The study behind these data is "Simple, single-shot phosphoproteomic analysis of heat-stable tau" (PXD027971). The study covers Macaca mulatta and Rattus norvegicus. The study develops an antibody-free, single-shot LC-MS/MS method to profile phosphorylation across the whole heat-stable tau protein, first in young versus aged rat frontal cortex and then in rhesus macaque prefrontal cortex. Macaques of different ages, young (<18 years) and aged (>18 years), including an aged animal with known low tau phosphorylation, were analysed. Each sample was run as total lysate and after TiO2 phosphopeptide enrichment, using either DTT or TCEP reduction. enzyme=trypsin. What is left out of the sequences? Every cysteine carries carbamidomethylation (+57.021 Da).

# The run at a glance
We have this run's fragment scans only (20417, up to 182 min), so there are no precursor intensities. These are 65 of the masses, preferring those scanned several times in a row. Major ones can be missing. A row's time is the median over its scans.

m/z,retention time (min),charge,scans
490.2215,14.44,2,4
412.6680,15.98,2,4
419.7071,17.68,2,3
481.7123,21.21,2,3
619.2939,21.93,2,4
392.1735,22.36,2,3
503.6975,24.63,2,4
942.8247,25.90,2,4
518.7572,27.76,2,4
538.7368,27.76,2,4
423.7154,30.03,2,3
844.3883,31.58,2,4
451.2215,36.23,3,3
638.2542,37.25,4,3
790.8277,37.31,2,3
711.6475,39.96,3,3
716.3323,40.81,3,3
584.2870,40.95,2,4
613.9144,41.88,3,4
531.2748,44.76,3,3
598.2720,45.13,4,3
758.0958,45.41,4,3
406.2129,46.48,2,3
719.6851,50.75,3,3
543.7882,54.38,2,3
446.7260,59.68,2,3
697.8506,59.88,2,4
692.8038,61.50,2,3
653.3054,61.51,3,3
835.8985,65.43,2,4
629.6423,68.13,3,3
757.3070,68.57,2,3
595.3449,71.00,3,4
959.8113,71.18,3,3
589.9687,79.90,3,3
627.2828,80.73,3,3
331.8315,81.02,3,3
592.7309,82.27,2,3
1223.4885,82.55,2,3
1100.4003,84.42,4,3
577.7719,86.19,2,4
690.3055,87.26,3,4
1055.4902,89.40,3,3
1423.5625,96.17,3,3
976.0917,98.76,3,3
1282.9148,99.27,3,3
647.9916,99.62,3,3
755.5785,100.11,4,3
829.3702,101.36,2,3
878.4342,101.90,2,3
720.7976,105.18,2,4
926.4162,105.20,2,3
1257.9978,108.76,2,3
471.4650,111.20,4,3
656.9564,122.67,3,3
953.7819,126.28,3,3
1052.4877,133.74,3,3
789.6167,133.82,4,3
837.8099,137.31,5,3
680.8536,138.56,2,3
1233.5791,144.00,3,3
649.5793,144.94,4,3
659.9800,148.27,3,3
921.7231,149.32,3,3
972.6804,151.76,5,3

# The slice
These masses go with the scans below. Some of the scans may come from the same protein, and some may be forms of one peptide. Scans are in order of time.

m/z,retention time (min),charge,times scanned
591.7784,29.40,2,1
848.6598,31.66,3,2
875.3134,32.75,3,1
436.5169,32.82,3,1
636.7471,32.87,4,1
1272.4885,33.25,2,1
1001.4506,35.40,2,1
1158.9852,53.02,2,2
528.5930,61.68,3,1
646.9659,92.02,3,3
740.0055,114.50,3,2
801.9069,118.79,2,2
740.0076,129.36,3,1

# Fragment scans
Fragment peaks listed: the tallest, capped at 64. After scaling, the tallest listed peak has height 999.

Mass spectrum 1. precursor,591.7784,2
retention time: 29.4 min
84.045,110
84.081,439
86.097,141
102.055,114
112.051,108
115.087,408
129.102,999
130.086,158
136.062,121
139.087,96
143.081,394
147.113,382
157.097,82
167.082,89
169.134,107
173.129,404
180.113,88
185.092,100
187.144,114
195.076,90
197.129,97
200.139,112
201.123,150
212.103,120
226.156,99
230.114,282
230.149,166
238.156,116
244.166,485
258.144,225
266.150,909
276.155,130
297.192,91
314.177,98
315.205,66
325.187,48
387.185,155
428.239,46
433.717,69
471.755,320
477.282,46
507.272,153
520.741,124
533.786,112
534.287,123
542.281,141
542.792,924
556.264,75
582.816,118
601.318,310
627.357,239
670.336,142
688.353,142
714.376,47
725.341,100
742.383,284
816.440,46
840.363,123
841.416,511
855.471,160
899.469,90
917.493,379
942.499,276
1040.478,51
Best candidate: AASLDTRGS[Phospho]PK
Estimated confidence: fairly confident
Alternative assignments: AASLDT[Phospho]RGSPK - doubtful
Too few site-determining ions to place the modification firmly.
Peak identities for the leading candidate: {"84.081": "K-NH3 immonium", "86.097": "L/I immonium", "115.087": "a2", "129.102": "y1-H2O", "130.086": "y1-NH3", "143.081": "b2", "147.113": "y1", "173.129": "internal SL-CO", "201.123": "internal SL", "212.103": "b3-H2O", "226.156": "y2-H2O", "230.114": "b3", "244.166": "y2", "325.187": "b4-H2O", "387.185": "internal ASLD", "428.239": "y8-H3PO4^2", "471.755": "y9-H3PO4^2", "507.272": "y10-H3PO4^2", "520.741": "y9^2", "542.792": "precursor-H3PO4^2", "556.264": "y10^2", "627.357": "y6-H3PO4", "725.341": "y6", "742.383": "y7-H3PO4", "840.363": "y7", "841.416": "b9-H3PO4", "855.471": "y8-H3PO4", "942.499": "y9-H3PO4", "1040.478": "y9"}

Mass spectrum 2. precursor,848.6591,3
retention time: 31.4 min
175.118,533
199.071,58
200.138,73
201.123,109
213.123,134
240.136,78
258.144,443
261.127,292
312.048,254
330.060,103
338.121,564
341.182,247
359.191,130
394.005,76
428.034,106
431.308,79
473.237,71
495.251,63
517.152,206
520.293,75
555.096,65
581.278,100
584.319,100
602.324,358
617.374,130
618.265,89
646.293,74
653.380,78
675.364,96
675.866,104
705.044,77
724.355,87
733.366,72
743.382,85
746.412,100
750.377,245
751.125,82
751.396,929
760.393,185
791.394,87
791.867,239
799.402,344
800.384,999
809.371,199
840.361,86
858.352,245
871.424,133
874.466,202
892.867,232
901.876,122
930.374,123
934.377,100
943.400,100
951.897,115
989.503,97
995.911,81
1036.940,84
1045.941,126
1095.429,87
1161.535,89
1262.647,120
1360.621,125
Best candidate: TGVTSTS[Phospho]DS[Phospho]EEEGDDQEGEKKR
Estimated confidence: doubtful
Alternative assignments: TGVTST[Phospho]SDS[Phospho]EEEGDDQEGEKKR - doubtful; TGVTS[Phospho]TSDS[Phospho]EEEGDDQEGEKKR - doubtful; TGVTST[Phospho]S[Phospho]DSEEEGDDQEGEKKR - doubtful
Too few site-determining ions to place the modification firmly.
Peak identities for the leading candidate: {"175.118": "y1", "240.136": "b3-H2O", "258.144": "b3", "341.182": "b4-H2O", "359.191": "b4", "431.308": "y3", "495.251": "y8^2", "581.278": "y10^2", "617.374": "y5", "746.412": "y6", "858.352": "y14^2", "874.466": "y7", "989.503": "y8", "1161.535": "y10"}

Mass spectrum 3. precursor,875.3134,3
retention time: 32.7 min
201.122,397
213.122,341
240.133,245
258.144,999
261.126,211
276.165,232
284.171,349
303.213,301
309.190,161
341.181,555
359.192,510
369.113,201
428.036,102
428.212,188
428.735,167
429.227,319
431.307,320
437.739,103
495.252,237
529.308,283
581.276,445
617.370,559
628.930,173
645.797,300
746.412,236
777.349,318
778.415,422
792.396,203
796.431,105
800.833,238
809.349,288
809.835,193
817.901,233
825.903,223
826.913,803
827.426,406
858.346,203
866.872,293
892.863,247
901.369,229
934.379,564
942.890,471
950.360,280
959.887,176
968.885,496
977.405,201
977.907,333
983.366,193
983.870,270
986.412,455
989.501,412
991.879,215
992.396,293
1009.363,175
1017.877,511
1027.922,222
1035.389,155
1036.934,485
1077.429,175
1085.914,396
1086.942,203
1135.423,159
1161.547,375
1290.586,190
Best candidate: TGVTS[Phospho]TS[Phospho]DS[Phospho]EEEGDDQEGEKKR
Estimated confidence: doubtful
Alternative assignments: TGVT[Phospho]STS[Phospho]DS[Phospho]EEEGDDQEGEKKR - doubtful; TGVTST[Phospho]S[Phospho]DS[Phospho]EEEGDDQEGEKKR - doubtful; T[Phospho]GVTSTS[Phospho]DS[Phospho]EEEGDDQEGEKKR - doubtful
Too few site-determining ions to place the modification firmly.
Peak identities for the leading candidate: {"240.133": "b3-H2O", "258.144": "b3", "303.213": "y2", "309.190": "y5^2", "341.181": "b4-H2O", "359.192": "b4", "428.212": "b5-H3PO4", "428.735": "y7-H2O^2", "429.227": "y7-NH3^2", "431.307": "y3", "437.739": "y7^2", "495.252": "y8^2", "581.276": "y10^2", "617.370": "y5", "645.797": "y11^2", "746.412": "y6", "809.349": "y14-H3PO4^2", "858.346": "y14^2", "866.872": "y15-H3PO4^2", "950.360": "y16-H3PO4^2", "989.501": "y8", "1161.547": "y10", "1290.586": "y11"}

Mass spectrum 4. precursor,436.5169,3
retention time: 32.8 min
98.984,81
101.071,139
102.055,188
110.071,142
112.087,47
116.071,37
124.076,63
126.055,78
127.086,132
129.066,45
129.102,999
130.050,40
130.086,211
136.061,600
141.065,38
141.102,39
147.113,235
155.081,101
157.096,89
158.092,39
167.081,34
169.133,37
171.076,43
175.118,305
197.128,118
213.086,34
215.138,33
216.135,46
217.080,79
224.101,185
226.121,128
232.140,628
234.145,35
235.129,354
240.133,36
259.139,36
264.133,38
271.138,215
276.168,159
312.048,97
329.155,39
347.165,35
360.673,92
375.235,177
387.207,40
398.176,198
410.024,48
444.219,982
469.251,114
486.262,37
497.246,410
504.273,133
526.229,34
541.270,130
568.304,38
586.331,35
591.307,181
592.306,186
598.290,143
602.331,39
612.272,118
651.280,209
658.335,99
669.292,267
Best candidate: RGDS[Phospho]VDGPPDGR
Estimated confidence: confident
Peak identities: {"112.087": "R-NH3 immonium", "158.092": "y1-NH3", "175.118": "y1", "232.140": "y2", "271.138": "y5^2", "329.155": "b3", "347.165": "y3", "398.176": "b4-H3PO4", "444.219": "y4", "497.246": "b5-H3PO4", "541.270": "y5", "598.290": "y6", "612.272": "b6-H3PO4", "669.292": "b7-H3PO4"}

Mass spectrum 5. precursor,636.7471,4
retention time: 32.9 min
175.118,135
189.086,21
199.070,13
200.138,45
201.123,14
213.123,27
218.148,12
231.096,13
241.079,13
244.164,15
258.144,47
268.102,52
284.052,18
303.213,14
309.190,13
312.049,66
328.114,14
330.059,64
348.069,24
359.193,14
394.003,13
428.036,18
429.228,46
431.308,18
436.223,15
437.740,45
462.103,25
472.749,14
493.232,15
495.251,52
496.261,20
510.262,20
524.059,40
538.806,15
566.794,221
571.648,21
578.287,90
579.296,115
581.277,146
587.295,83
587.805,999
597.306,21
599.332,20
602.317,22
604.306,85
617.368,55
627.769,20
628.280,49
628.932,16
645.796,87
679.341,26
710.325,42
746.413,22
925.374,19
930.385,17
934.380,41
Best candidate: TGVTS[Phospho]TS[Phospho]DSEEEGDDQEGEKKR
Estimated confidence: doubtful
Alternative assignments: TGVTS[Phospho]TSDS[Phospho]EEEGDDQEGEKKR - doubtful; TGVTSTS[Phospho]DS[Phospho]EEEGDDQEGEKKR - doubtful; TGVTS[Phospho]T[Phospho]SDSEEEGDDQEGEKKR - doubtful
Too few site-determining ions to place the modification firmly.
Peak identities for the leading candidate: {"175.118": "y1", "258.144": "b3", "303.213": "y2", "309.190": "y5^2", "359.193": "b4", "429.228": "y7-NH3^2", "431.308": "y3", "437.740": "y7^2", "495.251": "y8^2", "581.277": "y10^2", "617.368": "y5", "645.796": "y11^2", "710.325": "y12^2", "746.413": "y6"}

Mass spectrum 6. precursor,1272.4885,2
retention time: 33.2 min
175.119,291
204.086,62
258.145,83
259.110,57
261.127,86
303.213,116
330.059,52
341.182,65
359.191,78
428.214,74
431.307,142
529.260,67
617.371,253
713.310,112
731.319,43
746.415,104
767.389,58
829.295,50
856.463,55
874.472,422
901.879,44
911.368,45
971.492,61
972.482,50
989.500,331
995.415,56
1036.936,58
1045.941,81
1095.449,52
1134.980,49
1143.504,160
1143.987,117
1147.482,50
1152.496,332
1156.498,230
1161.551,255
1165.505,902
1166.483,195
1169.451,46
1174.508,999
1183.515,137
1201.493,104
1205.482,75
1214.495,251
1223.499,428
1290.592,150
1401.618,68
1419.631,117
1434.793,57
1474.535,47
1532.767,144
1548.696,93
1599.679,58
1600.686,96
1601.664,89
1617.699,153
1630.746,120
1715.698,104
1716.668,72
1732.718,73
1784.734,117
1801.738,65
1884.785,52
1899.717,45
Best candidate: TGVTSTS[Phospho]DS[Phospho]EEEGDDQEGEKKR
Estimated confidence: tentative
Alternative assignments: TGVTS[Phospho]TSDS[Phospho]EEEGDDQEGEKKR - doubtful; TGVTST[Phospho]SDS[Phospho]EEEGDDQEGEKKR - doubtful
Too few site-determining ions to place the modification firmly.
Peak identities for the leading candidate: {"175.119": "y1", "258.145": "b3", "303.213": "y2", "341.182": "b4-H2O", "359.191": "b4", "428.214": "b5-H2O", "431.307": "y3", "529.260": "b6-H2O", "617.371": "y5", "731.319": "b8-H3PO4", "746.415": "y6", "829.295": "b8", "856.463": "y7-H2O", "874.472": "y7", "971.492": "y8-H2O", "972.482": "y8-NH3", "989.500": "y8", "1161.551": "y10", "1223.499": "precursor-H3PO4^2", "1290.592": "y11", "1401.618": "y12-H2O", "1419.631": "y12", "1617.699": "y14-H3PO4", "1732.718": "y15-H3PO4", "1899.717": "y16-H3PO4"}

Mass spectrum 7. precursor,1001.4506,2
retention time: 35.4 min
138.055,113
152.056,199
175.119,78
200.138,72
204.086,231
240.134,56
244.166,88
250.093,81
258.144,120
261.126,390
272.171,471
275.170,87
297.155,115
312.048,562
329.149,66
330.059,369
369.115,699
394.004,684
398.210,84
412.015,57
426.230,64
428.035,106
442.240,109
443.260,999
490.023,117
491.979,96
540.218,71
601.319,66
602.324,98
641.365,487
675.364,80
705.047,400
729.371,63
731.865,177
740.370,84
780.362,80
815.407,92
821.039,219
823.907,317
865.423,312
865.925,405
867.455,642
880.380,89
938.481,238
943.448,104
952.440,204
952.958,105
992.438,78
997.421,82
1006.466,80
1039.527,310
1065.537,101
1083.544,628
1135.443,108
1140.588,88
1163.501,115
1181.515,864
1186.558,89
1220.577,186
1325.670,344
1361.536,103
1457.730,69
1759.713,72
Best candidate: SST[Phospho]PSHGQTTAPEPTPAQK
Estimated confidence: leaning
Alternative assignments: S[Phospho]STPSHGQTTAPEPTPAQK - doubtful
Too few site-determining ions to place the modification firmly.
Peak identities for the leading candidate: {"258.144": "y2-NH3", "275.170": "y2", "297.155": "internal PAQ", "426.230": "y4-NH3", "443.260": "y4", "641.365": "y6", "731.865": "y14^2", "823.907": "y16^2", "865.423": "y17-H3PO4^2", "865.925": "y17-H3PO4^2 13C", "867.455": "y8", "938.481": "y9", "992.438": "precursor-H2O^2", "1039.527": "y10", "1135.443": "b11", "1140.588": "y11", "1325.670": "y13", "1361.536": "b13"}

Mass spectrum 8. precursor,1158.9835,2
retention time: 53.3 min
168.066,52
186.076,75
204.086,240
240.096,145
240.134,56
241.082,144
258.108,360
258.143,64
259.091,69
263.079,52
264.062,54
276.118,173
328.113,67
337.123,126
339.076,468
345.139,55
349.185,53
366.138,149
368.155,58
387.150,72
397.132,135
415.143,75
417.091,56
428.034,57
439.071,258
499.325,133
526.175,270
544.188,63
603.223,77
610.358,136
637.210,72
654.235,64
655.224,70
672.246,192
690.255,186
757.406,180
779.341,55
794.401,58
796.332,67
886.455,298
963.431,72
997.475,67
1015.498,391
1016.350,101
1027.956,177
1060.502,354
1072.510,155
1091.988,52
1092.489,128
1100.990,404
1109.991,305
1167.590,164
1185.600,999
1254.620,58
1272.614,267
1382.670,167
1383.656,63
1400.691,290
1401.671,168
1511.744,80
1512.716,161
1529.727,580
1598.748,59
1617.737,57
Best candidate: KLEKEEEEGISQESS[Phospho]EEEQ
Estimated confidence: leaning
Alternative assignments: KLEKEEEEGISQES[Phospho]SEEEQ - doubtful
Too few site-determining ions to place the modification firmly.
Peak identities for the leading candidate: {"240.134": "internal EK-H2O", "258.108": "y2-H2O", "258.143": "internal EK", "259.091": "y2-NH3", "276.118": "y2", "345.139": "internal SQE", "387.150": "y3-H2O", "499.325": "b4", "603.223": "y5-H3PO4", "610.358": "b5-H2O", "690.255": "y6-H3PO4", "757.406": "b6", "886.455": "b7", "997.475": "b8-H2O", "1015.498": "b8", "1072.510": "b9", "1109.991": "precursor-H3PO4^2", "1167.590": "b10-H2O", "1185.600": "b10", "1254.620": "b11-H2O", "1272.614": "b11", "1382.670": "b12-H2O", "1383.656": "b12-NH3", "1400.691": "b12", "1511.744": "b13-H2O", "1512.716": "b13-NH3", "1529.727": "b13", "1598.748": "b14-H2O"}

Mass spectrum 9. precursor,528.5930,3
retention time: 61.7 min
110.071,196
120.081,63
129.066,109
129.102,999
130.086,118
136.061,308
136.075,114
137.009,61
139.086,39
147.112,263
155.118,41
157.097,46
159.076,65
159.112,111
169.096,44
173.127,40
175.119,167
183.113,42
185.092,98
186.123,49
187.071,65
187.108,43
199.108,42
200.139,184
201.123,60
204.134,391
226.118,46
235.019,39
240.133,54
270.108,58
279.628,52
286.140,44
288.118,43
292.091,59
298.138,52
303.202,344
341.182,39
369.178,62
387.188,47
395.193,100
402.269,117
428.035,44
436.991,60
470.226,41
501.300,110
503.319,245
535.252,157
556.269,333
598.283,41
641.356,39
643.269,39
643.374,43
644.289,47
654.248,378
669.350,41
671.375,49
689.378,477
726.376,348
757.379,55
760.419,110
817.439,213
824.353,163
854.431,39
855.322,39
Best candidate: KAAS[Phospho]TDLGAGETVVGK
Estimated confidence: tentative
Alternative assignments: KAAST[Phospho]DLGAGETVVGK - tentative
Too few site-determining ions to place the modification firmly.
Peak identities for the leading candidate: {"129.066": "internal GA", "129.102": "y1-H2O", "130.086": "y1-NH3", "147.112": "y1", "157.097": "internal VG", "159.076": "internal GE-CO", "173.127": "internal TV-CO", "183.113": "b2-NH3", "186.123": "y2-H2O", "187.071": "internal GE", "187.108": "y2-NH3", "200.139": "b2", "201.123": "internal TV", "204.134": "y2", "270.108": "internal GET-H2O", "286.140": "internal DLG", "288.118": "internal GET", "303.202": "y3", "387.188": "internal TDLG", "402.269": "y4", "503.319": "y5", "556.269": "b6-H3PO4", "654.248": "b6", "669.350": "b7-H3PO4", "671.375": "y7-H2O", "689.378": "y7", "726.376": "b8-H3PO4", "760.419": "y8", "817.439": "y9", "824.353": "b8", "854.431": "b10-H3PO4"}

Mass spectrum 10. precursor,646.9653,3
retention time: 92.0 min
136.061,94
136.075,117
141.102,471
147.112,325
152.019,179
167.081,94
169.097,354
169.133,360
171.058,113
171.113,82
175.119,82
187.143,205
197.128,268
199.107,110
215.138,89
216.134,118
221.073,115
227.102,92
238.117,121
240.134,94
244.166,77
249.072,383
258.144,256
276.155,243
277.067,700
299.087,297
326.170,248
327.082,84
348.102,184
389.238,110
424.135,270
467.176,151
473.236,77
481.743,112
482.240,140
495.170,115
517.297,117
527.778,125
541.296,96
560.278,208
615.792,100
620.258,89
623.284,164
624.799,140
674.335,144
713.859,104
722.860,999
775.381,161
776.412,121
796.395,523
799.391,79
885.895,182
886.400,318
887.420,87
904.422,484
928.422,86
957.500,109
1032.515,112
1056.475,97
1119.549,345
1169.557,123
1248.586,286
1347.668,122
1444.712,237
Best candidate: MAATCGLKKASSDSIY[Phospho]R
Estimated confidence: leaning
Alternative assignments: MAATCGLKKASS[Phospho]DSIYR - doubtful; MAATCGLKKAS[Phospho]SDSIYR - doubtful
Too few site-determining ions to place the modification firmly.
Peak identities for the leading candidate: {"136.075": "Y immonium", "175.119": "y1", "560.278": "b11^2", "674.335": "y11^2", "904.422": "y16^2", "1032.515": "b10", "1119.549": "b11", "1347.668": "y11"}

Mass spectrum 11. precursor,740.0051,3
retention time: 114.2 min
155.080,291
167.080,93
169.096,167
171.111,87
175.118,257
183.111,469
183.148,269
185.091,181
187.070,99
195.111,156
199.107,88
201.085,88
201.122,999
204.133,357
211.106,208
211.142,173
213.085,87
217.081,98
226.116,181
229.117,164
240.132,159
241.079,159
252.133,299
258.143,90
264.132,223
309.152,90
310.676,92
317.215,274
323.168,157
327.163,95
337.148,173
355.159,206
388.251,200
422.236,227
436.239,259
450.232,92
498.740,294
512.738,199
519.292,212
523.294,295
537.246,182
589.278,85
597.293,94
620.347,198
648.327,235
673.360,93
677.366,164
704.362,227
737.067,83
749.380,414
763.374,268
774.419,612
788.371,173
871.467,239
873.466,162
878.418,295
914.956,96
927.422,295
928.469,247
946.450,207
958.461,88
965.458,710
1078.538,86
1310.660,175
Best candidate: EVGSLKDM[Oxidation]S[Phospho]PLSETEMALGK
Estimated confidence: fairly confident
Alternative assignments: EVGS[Phospho]LKDM[Oxidation]SPLSETEMALGK - doubtful
Too few site-determining ions to place the modification firmly.
Peak identities for the leading candidate: {"201.122": "a2", "204.133": "y2", "211.106": "b2-H2O", "229.117": "b2", "258.143": "a3", "317.215": "y3", "355.159": "b4-H2O", "388.251": "y4", "519.292": "y5", "749.380": "y7", "878.418": "y8", "946.450": "y18-H3PO4^2", "965.458": "y9", "1078.538": "y10"}

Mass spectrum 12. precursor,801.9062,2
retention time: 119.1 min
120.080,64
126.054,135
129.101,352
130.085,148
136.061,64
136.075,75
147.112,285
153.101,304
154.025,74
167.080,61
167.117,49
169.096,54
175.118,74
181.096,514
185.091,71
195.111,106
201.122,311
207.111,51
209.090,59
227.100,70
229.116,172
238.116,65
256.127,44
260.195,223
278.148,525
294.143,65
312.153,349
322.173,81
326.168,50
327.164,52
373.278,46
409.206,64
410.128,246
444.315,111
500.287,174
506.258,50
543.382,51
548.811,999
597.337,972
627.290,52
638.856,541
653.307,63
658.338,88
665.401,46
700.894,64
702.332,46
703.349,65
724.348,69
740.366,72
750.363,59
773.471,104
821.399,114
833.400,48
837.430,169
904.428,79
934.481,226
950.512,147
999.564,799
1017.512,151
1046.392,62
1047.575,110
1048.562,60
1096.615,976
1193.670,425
Best candidate: DLT[Phospho]PPPETEVALIK
Estimated confidence: confident
Peak identities: {"129.101": "y1-H2O", "130.085": "y1-NH3", "147.112": "y1", "167.117": "internal PP-CO", "195.111": "internal PP", "201.122": "a2", "209.090": "internal PE-H2O", "227.100": "internal PE", "229.116": "b2", "260.195": "y2", "312.153": "b3-H3PO4", "373.278": "y3", "409.206": "b4-H3PO4", "410.128": "b3", "444.315": "y4", "500.287": "y9^2", "506.258": "b5-H3PO4", "543.382": "y5", "548.811": "y10^2", "597.337": "y11^2", "627.290": "internal PETEVA", "638.856": "y12-H3PO4^2", "653.307": "internal PPETEV", "773.471": "y7", "833.400": "b8-H3PO4", "999.564": "y9", "1096.615": "y10", "1193.670": "y11"}

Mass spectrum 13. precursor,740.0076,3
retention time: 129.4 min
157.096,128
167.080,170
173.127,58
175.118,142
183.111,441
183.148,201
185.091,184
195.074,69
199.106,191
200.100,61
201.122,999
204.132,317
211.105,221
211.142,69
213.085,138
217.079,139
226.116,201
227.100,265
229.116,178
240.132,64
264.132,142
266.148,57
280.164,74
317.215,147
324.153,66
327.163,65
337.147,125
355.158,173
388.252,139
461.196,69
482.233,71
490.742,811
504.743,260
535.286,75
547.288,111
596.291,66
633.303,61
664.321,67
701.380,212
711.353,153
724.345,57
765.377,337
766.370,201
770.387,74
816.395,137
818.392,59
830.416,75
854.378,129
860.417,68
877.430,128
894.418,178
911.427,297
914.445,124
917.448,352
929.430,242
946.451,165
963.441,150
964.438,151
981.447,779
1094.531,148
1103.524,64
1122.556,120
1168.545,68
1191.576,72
The same precursor as scan 11, but 15 min later. A modification may sit on another residue here, which would move the fragments between the two sites. Recurring here: scan 11's b2, y2, y3 and y4.
Best candidate: EVGSLKDMS[Phospho]PLSETEM[Oxidation]ALGK
Estimated confidence: fairly confident
Peak identities: {"157.096": "internal VG", "183.148": "internal PL-CO", "201.122": "a2", "204.132": "y2", "211.105": "b2-H2O", "211.142": "internal PL", "217.079": "internal SE", "229.116": "b2", "317.215": "y3", "324.153": "y6-NH3^2", "355.158": "b4-H2O", "388.252": "y4", "535.286": "y5", "596.291": "y11^2", "664.321": "y6", "701.380": "y7-CH4SO", "711.353": "b7-H2O", "765.377": "y7", "830.416": "y8-CH4SO", "860.417": "b8", "894.418": "y8", "917.448": "y9-CH4SO", "929.430": "b9-H3PO4", "946.451": "y18-H3PO4^2", "963.441": "y9-H2O", "964.438": "y9-H2O 13C", "981.447": "y9", "1094.531": "y10", "1191.576": "y11"}

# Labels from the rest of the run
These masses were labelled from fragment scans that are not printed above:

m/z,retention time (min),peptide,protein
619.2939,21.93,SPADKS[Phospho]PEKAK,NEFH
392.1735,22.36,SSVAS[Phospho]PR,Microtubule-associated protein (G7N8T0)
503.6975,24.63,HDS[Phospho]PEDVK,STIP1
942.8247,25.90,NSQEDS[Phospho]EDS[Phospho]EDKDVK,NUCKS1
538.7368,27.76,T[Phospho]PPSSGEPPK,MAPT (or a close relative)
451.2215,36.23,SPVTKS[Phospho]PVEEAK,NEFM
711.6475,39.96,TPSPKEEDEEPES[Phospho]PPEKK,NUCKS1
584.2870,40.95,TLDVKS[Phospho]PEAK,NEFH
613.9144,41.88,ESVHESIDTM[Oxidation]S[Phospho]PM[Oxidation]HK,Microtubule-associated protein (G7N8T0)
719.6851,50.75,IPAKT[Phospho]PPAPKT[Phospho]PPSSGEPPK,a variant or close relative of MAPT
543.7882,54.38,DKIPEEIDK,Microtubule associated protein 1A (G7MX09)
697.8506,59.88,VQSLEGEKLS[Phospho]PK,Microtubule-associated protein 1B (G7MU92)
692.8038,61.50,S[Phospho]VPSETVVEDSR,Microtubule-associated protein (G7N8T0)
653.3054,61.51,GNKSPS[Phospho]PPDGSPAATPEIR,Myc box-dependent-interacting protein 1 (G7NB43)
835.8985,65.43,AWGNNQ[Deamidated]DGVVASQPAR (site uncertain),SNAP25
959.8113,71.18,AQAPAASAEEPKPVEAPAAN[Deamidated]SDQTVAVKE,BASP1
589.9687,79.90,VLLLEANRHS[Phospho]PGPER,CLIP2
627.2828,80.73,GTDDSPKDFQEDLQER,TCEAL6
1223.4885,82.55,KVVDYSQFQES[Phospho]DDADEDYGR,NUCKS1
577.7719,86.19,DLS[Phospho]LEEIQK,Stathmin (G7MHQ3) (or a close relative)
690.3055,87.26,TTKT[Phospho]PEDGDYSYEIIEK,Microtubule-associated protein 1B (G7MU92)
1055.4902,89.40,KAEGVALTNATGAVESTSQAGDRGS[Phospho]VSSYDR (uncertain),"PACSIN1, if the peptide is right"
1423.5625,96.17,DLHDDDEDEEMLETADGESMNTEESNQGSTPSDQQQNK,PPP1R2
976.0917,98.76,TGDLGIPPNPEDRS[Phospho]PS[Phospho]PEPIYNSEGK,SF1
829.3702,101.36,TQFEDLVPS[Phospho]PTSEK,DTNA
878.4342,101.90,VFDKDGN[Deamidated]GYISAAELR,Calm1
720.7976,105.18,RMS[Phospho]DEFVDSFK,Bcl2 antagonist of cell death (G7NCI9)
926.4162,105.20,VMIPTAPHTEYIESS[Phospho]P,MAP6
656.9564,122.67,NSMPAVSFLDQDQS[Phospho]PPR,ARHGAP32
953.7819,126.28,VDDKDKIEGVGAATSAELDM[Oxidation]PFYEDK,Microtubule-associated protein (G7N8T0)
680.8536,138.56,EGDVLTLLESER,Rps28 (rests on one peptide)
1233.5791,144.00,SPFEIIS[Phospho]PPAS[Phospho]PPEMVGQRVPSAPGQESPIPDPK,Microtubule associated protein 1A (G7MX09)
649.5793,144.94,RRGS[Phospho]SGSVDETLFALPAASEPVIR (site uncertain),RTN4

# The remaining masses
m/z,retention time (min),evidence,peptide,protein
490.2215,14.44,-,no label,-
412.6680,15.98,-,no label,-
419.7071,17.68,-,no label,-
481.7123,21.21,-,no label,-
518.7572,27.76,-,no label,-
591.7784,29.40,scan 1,AASLDTRGS[Phospho]PK (site uncertain),CBARP
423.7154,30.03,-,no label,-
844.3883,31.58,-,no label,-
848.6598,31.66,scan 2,TGVTSTS[Phospho]DS[Phospho]EEEGDDQEGEKKR (only a guess),"PSIP1, if the peptide is right"
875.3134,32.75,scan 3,TGVTS[Phospho]TS[Phospho]DS[Phospho]EEEGDDQEGEKKR (site uncertain),PSIP1
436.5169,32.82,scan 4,RGDS[Phospho]VDGPPDGR,CBARP
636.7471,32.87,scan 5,TGVTS[Phospho]TS[Phospho]DSEEEGDDQEGEKKR (only a guess),"PSIP1, if the peptide is right"
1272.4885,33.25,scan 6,TGVTSTS[Phospho]DS[Phospho]EEEGDDQEGEKKR (site uncertain),PSIP1
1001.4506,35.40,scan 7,SST[Phospho]PSHGQTTAPEPTPAQK (site uncertain),BCL9
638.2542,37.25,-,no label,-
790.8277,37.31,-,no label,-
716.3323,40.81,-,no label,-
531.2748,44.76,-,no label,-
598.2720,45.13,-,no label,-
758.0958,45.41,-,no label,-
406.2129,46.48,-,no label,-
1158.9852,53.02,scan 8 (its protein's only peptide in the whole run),KLEKEEEEGISQESS[Phospho]EEEQ (site uncertain),HMGA1 (rests on one peptide)
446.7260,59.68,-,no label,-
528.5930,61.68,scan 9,KAAS[Phospho]TDLGAGETVVGK (site uncertain),R3HDM1
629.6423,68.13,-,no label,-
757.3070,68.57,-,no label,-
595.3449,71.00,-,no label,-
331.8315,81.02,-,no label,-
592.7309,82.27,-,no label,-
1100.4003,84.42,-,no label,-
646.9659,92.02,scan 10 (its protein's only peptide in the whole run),MAATCGLKKASSDSIY[Phospho]R (uncertain),"RCG46327 (A6ICT8), if the peptide is right (rests on one peptide)"
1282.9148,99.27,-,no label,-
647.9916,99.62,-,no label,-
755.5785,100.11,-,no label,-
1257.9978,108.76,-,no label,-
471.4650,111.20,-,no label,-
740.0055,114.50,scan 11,EVGSLKDM[Oxidation]S[Phospho]PLSETEMALGK (site uncertain),MAP4
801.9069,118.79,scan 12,DLT[Phospho]PPPETEVALIK,MAP4
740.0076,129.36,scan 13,EVGSLKDMS[Phospho]PLSETEM[Oxidation]ALGK,MAP4
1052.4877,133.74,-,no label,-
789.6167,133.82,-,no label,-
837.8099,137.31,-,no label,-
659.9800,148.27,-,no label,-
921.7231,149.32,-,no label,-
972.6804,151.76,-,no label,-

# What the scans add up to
- Scans 1 and 4: 2 peptides of CACN subunit beta associated regulatory protein (CBARP, A0A1D5QX20). These scans cover residues 370-380 and 665-676 of its 752 residues.
- Scans 11, 12 and 13: 2 peptides of Microtubule-associated protein (MAP4, F7BEU8). These scans cover residues 482-515 of its 2279 residues.